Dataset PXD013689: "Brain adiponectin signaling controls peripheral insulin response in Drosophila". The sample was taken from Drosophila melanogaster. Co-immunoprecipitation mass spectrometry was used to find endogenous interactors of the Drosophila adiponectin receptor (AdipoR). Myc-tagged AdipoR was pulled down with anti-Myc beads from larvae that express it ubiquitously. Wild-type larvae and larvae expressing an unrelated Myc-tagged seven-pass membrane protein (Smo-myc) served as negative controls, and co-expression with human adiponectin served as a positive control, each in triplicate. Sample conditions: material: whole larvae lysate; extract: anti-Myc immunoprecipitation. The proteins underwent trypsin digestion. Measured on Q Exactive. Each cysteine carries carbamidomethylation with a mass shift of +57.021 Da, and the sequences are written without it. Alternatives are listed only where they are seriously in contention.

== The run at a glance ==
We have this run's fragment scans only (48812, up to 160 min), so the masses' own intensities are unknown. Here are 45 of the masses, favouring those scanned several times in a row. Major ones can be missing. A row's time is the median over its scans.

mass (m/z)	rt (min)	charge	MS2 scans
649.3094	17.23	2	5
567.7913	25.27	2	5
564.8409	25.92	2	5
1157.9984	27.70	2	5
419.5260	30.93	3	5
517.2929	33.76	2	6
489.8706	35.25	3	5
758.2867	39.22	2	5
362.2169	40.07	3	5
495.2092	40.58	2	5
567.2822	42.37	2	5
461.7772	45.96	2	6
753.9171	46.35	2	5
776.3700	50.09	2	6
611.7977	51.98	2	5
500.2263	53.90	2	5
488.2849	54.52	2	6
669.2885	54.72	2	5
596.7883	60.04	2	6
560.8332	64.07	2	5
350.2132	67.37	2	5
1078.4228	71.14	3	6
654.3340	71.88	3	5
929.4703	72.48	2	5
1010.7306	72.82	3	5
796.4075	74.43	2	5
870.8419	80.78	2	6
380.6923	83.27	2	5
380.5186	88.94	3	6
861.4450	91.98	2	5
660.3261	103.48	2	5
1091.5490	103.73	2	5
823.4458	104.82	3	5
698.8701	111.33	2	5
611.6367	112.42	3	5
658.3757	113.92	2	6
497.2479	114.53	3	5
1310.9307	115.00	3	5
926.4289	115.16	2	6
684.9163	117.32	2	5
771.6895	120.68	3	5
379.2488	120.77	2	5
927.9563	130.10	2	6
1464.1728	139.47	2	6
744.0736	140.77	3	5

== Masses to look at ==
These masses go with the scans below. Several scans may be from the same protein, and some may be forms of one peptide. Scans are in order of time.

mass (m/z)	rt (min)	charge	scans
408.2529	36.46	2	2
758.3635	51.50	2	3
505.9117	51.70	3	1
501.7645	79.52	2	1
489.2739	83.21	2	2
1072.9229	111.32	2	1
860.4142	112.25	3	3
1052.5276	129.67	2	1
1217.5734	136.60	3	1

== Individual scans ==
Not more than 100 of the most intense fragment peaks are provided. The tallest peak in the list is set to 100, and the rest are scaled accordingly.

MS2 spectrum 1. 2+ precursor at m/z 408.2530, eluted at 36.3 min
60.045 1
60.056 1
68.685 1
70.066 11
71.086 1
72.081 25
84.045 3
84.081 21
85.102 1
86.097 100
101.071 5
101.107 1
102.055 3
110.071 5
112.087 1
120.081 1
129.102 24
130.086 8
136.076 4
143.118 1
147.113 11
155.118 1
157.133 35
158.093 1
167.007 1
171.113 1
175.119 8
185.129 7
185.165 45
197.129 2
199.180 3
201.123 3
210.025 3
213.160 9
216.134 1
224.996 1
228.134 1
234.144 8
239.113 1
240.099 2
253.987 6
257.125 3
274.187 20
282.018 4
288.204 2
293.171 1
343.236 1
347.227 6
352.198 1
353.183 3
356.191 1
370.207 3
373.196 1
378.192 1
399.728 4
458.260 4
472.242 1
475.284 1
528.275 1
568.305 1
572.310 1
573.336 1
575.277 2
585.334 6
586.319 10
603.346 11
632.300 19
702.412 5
Matched peaks:
147.113 → y1
234.144 → y2
347.227 → y3
475.284 → y4
603.346 → y5
702.412 → y6
213.160 → b2
129.102 → y1-18
130.086 → y1-17
216.134 → y2-18
458.260 → y4-17
585.334 → y5-18
586.319 → y5-17
293.171 → y5-18^2
185.165 → a2
201.123 → int LS
228.134 → int VQ
257.125 → int QQ
356.191 → int VQQ
370.207 → int QQL
60.045 → immonium S
72.081 → immonium V
84.045 → immonium Q-17
84.081 → immonium K-17
86.097 → immonium L/I
101.071 → immonium Q
101.107 → immonium K
Interpretation: LVQQLSK
Posterior probability: 0.99
Other candidates: none found
Source protein: Laminin subunit beta-1 (LanB1, P11046)

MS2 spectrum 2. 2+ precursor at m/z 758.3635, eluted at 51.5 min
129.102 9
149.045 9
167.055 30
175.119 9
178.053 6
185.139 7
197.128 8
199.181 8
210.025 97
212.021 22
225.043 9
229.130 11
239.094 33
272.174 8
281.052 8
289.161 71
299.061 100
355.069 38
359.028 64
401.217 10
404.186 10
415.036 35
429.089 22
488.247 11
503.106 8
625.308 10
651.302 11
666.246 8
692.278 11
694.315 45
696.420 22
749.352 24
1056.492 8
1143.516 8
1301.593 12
Matched peaks:
175.119 → y1
401.217 → y3
488.247 → y4
625.308 → y5
1056.492 → y9
1143.516 → y10
1301.593 → y12
651.302 → y12^2
197.128 → b2-18
749.352 → p-18^2
Interpretation: LTASSTCGLHSPER
Posterior probability: 0.90
Other candidates: none found
Source protein: Laminin subunit beta-1 (LanB1, P11046)

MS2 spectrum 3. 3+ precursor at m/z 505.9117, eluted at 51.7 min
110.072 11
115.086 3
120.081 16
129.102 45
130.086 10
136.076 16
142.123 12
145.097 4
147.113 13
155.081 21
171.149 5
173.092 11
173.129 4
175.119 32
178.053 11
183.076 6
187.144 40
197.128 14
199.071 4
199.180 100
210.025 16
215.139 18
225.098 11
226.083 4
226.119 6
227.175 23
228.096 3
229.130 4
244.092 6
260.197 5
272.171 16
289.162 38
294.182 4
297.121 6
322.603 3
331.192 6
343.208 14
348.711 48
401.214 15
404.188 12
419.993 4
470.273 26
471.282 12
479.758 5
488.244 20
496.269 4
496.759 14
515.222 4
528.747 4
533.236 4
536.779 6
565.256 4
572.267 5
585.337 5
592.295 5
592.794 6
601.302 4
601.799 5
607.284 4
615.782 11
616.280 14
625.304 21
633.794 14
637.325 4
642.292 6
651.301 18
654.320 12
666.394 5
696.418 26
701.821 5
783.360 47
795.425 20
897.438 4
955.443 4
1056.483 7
Same neutral mass as scan 2, at another charge and at about the same time. Recurring here: scan 2's y1, y3, y4, y5, y9 and y12^2.
Matched peaks:
175.119 → y1
401.214 → y3
488.244 → y4
625.304 → y5
795.425 → y7
955.443 → y8
1056.483 → y9
528.747 → y9^2
572.267 → y10^2
615.782 → y11^2
651.301 → y12^2
701.821 → y13^2
215.139 → b2
607.284 → y5-18
642.292 → y12-18^2
197.128 → b2-18
187.144 → a2
110.072 → immonium H
616.280 → y11^2+i
Interpretation: LTASSTCGLHSPER
Posterior probability: 0.99
Other candidates: none found
Source protein: Laminin subunit beta-1 (LanB1, P11046)

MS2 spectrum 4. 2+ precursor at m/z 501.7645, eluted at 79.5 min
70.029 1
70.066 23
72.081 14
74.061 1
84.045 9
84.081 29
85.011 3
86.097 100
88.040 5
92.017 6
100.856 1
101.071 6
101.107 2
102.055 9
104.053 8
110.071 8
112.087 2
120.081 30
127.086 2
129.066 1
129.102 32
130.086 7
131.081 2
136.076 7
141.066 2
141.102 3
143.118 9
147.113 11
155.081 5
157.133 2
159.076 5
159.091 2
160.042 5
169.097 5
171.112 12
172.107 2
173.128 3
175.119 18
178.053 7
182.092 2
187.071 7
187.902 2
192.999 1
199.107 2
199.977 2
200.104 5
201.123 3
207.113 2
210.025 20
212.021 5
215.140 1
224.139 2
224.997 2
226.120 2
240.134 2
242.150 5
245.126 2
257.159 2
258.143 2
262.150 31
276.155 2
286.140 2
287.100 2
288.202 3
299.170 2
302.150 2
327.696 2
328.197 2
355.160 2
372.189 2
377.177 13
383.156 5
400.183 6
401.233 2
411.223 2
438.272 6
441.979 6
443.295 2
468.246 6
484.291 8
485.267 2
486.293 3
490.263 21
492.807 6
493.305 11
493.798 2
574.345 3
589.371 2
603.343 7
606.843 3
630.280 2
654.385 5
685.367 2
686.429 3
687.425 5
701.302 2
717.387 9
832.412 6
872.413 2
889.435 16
Matched peaks:
175.119 → y1
262.150 → y2
377.177 → y3
490.263 → y4
603.343 → y5
717.387 → y6
832.412 → y7
889.435 → y8
171.112 → b2
286.140 → b3
400.183 → b4
245.126 → y2-17
872.413 → y8-17
383.156 → b4-17
143.118 → a2
258.143 → a3
372.189 → a4
287.100 → int GDN
86.097 → immonium L/I
88.040 → immonium D
112.087 → immonium R-17
Interpretation: LGDNLLDSR
Posterior probability: 0.99
Other candidates: none found
Source protein: Laminin subunit beta-1 (LanB1, P11046)

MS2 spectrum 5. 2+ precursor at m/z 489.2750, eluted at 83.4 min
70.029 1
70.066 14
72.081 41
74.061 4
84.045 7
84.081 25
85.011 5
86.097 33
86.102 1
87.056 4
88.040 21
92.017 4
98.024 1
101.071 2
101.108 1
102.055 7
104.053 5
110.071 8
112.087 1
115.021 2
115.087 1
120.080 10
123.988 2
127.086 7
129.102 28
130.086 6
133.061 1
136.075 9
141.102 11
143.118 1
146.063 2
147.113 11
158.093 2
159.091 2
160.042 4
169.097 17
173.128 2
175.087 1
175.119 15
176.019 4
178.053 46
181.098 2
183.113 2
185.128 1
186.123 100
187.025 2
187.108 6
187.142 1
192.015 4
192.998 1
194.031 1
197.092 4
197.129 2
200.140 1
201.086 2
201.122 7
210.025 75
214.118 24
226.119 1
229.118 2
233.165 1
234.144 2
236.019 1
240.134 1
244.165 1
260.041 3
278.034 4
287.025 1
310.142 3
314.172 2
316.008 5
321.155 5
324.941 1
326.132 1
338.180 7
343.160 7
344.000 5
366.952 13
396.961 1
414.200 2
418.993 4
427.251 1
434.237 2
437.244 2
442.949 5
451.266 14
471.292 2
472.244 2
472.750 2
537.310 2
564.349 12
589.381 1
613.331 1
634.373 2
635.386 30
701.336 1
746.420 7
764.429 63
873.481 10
Matched peaks:
175.119 → y1
338.180 → y2
451.266 → y3
564.349 → y4
635.386 → y5
764.429 → y6
214.118 → b2
343.160 → b3
414.200 → b4
158.093 → y1-17
321.155 → y2-17
434.237 → y3-17
746.420 → y6-18
197.092 → b2-17
326.132 → b3-17
87.056 → a1
186.123 → a2
185.128 → int AI
201.086 → int EA
201.122 → int VE-28
229.118 → int VE
314.172 → int EAI
427.251 → int EAII
72.081 → immonium V
84.045 → immonium E-18
86.097 → immonium L/I
102.055 → immonium E
112.087 → immonium R-17
136.075 → immonium Y
Interpretation: NVEAIIYR
Posterior probability: 0.99
Other candidates: none found
Source protein: Laminin subunit beta-1 (LanB1, P11046)

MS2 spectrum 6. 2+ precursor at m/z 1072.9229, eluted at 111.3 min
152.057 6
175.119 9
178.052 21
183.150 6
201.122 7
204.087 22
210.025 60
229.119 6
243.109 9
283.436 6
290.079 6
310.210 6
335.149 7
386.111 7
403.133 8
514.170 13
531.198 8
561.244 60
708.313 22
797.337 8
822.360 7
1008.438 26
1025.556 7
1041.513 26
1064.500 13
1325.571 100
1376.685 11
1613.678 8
Matched peaks:
175.119 → y1
335.149 → y2
561.244 → y4
708.313 → y5
822.360 → y6
1008.438 → y7
1325.571 → y10
1613.678 → y12
290.079 → b2
386.111 → b3-18
514.170 → b4-18
243.109 → int NQ
531.198 → int NQCQ
Interpretation: ECNQCQPGYWNFPECR
Posterior probability: 0.99
Other candidates: none found
Source protein: Laminin subunit beta-1 (LanB1, P11046)

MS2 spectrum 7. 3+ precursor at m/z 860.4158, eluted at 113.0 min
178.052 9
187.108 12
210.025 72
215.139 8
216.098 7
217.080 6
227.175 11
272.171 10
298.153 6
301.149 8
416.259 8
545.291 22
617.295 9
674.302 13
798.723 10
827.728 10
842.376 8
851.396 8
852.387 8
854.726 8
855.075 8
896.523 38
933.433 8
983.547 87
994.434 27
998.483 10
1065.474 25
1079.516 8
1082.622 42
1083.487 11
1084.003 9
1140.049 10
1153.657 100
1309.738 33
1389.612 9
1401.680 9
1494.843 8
Matched peaks:
994.434 → y8
1065.474 → y9
1140.049 → y20^2
187.108 → b2
301.149 → b3
1401.680 → b13
674.302 → y5-18
Interpretation: VSNLSTLKDEANELASNTDRNCK
Posterior probability: 0.90
Other candidates: none found
Source protein: Laminin subunit beta-1 (LanB1, P11046)

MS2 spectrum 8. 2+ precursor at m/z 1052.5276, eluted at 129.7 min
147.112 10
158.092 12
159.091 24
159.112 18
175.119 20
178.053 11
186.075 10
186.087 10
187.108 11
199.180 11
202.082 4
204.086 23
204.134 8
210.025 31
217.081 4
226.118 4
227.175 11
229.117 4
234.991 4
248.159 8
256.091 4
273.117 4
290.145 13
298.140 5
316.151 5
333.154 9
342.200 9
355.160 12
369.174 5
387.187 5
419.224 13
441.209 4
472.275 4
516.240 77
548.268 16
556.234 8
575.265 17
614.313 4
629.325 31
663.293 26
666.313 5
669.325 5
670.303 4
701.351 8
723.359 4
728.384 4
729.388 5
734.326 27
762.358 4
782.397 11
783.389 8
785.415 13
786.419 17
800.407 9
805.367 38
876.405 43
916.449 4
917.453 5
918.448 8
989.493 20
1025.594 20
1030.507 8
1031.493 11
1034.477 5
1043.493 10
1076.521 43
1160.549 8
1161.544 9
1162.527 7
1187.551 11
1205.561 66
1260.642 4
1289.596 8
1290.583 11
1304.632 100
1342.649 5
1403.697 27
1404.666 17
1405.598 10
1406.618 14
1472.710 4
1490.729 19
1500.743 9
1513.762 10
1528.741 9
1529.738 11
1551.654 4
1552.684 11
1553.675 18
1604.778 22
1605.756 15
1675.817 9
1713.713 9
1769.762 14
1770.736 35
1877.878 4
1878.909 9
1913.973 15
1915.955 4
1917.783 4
Matched peaks:
147.112 → y1
204.134 → y2
419.224 → y4
548.268 → y5
663.293 → y6
734.326 → y7
805.367 → y8
876.405 → y9
989.493 → y10
1076.521 → y11
1205.561 → y12
1304.632 → y13
1403.697 → y14
1490.729 → y15
1604.778 → y16
1675.817 → y17
1877.878 → y19
227.175 → b2
342.200 → b3
614.313 → b6
701.351 → b7
800.407 → b8
187.108 → y2-17
1187.551 → y12-18
1472.710 → y15-18
782.397 → b8-18
783.389 → b8-17
199.180 → a2
158.092 → int AN-28
186.087 → int AN
202.082 → int NS
217.081 → int ES
229.117 → int LD
273.117 → int SAN
298.140 → int LDS-18
316.151 → int LDS
387.187 → int LDSA
Interpretation: ILDSANSVVESLAAADESQGK
Posterior probability: 0.99
Other candidates: none found
Source protein: Laminin subunit beta-1 (LanB1, P11046)

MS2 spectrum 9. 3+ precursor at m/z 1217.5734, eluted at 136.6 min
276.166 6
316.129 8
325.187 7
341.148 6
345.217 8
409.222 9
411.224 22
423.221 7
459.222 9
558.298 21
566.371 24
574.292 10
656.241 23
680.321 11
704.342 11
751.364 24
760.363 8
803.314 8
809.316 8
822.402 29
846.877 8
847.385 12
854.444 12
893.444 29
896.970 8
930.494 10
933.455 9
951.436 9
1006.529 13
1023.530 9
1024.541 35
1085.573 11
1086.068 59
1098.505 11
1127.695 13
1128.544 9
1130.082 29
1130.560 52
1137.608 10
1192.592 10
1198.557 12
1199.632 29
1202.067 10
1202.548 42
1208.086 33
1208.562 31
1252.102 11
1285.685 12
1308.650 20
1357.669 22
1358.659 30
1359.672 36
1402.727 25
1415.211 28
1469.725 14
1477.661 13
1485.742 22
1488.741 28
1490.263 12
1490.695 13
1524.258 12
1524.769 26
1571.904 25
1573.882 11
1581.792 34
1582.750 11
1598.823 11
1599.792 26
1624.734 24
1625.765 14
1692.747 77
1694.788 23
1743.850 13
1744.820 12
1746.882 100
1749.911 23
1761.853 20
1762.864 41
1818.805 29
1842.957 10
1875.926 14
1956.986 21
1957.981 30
Matched peaks:
276.166 → y2
680.321 → y6
751.364 → y7
822.402 → y8
893.444 → y9
1006.529 → y10
1192.592 → y12
1692.747 → y17
846.877 → y17^2
1202.067 → y23^2
1358.659 → y26^2
1415.211 → y27^2
1488.741 → y28^2
1524.258 → y29^2
1402.727 → b12
1956.986 → b17
656.241 → b6-17
803.314 → b7-17
341.148 → int PDQ
847.385 → y17^2+i
1524.769 → y29^2+i
1957.981 → b17+i
Interpretation: GDWENAFITLVRPDQVDPEGGCGELAAATSSETR at M+2
Posterior probability: 0.85
Other candidates: none found
Source protein: Laminin subunit beta-1 (LanB1, P11046)

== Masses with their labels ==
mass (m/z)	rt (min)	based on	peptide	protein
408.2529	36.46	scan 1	LVQQLSK	LanB1
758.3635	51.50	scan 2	LTASSTCGLHSPER	LanB1
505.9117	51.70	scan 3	LTASSTCGLHSPER	LanB1
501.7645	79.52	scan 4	LGDNLLDSR	LanB1
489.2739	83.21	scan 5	NVEAIIYR	LanB1
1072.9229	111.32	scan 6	ECNQCQPGYWNFPECR	LanB1
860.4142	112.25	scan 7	VSNLSTLKDEANELASNTDRNCK	LanB1
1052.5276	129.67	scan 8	ILDSANSVVESLAAADESQGK	LanB1
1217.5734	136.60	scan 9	GDWENAFITLVRPDQVDPEGGCGELAAATSSETR at M+2	LanB1

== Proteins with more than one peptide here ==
- Scans 1, 2, 3, 4, 5, 6, 7, 8 and 9: 8 peptides of Laminin subunit beta-1 (LanB1, P11046). These scans cover residues 69-82, 260-268, 642-675, 866-881, 1305-1311, 1339-1361, 1558-1565 and 1590-1610 of its 1788 residues.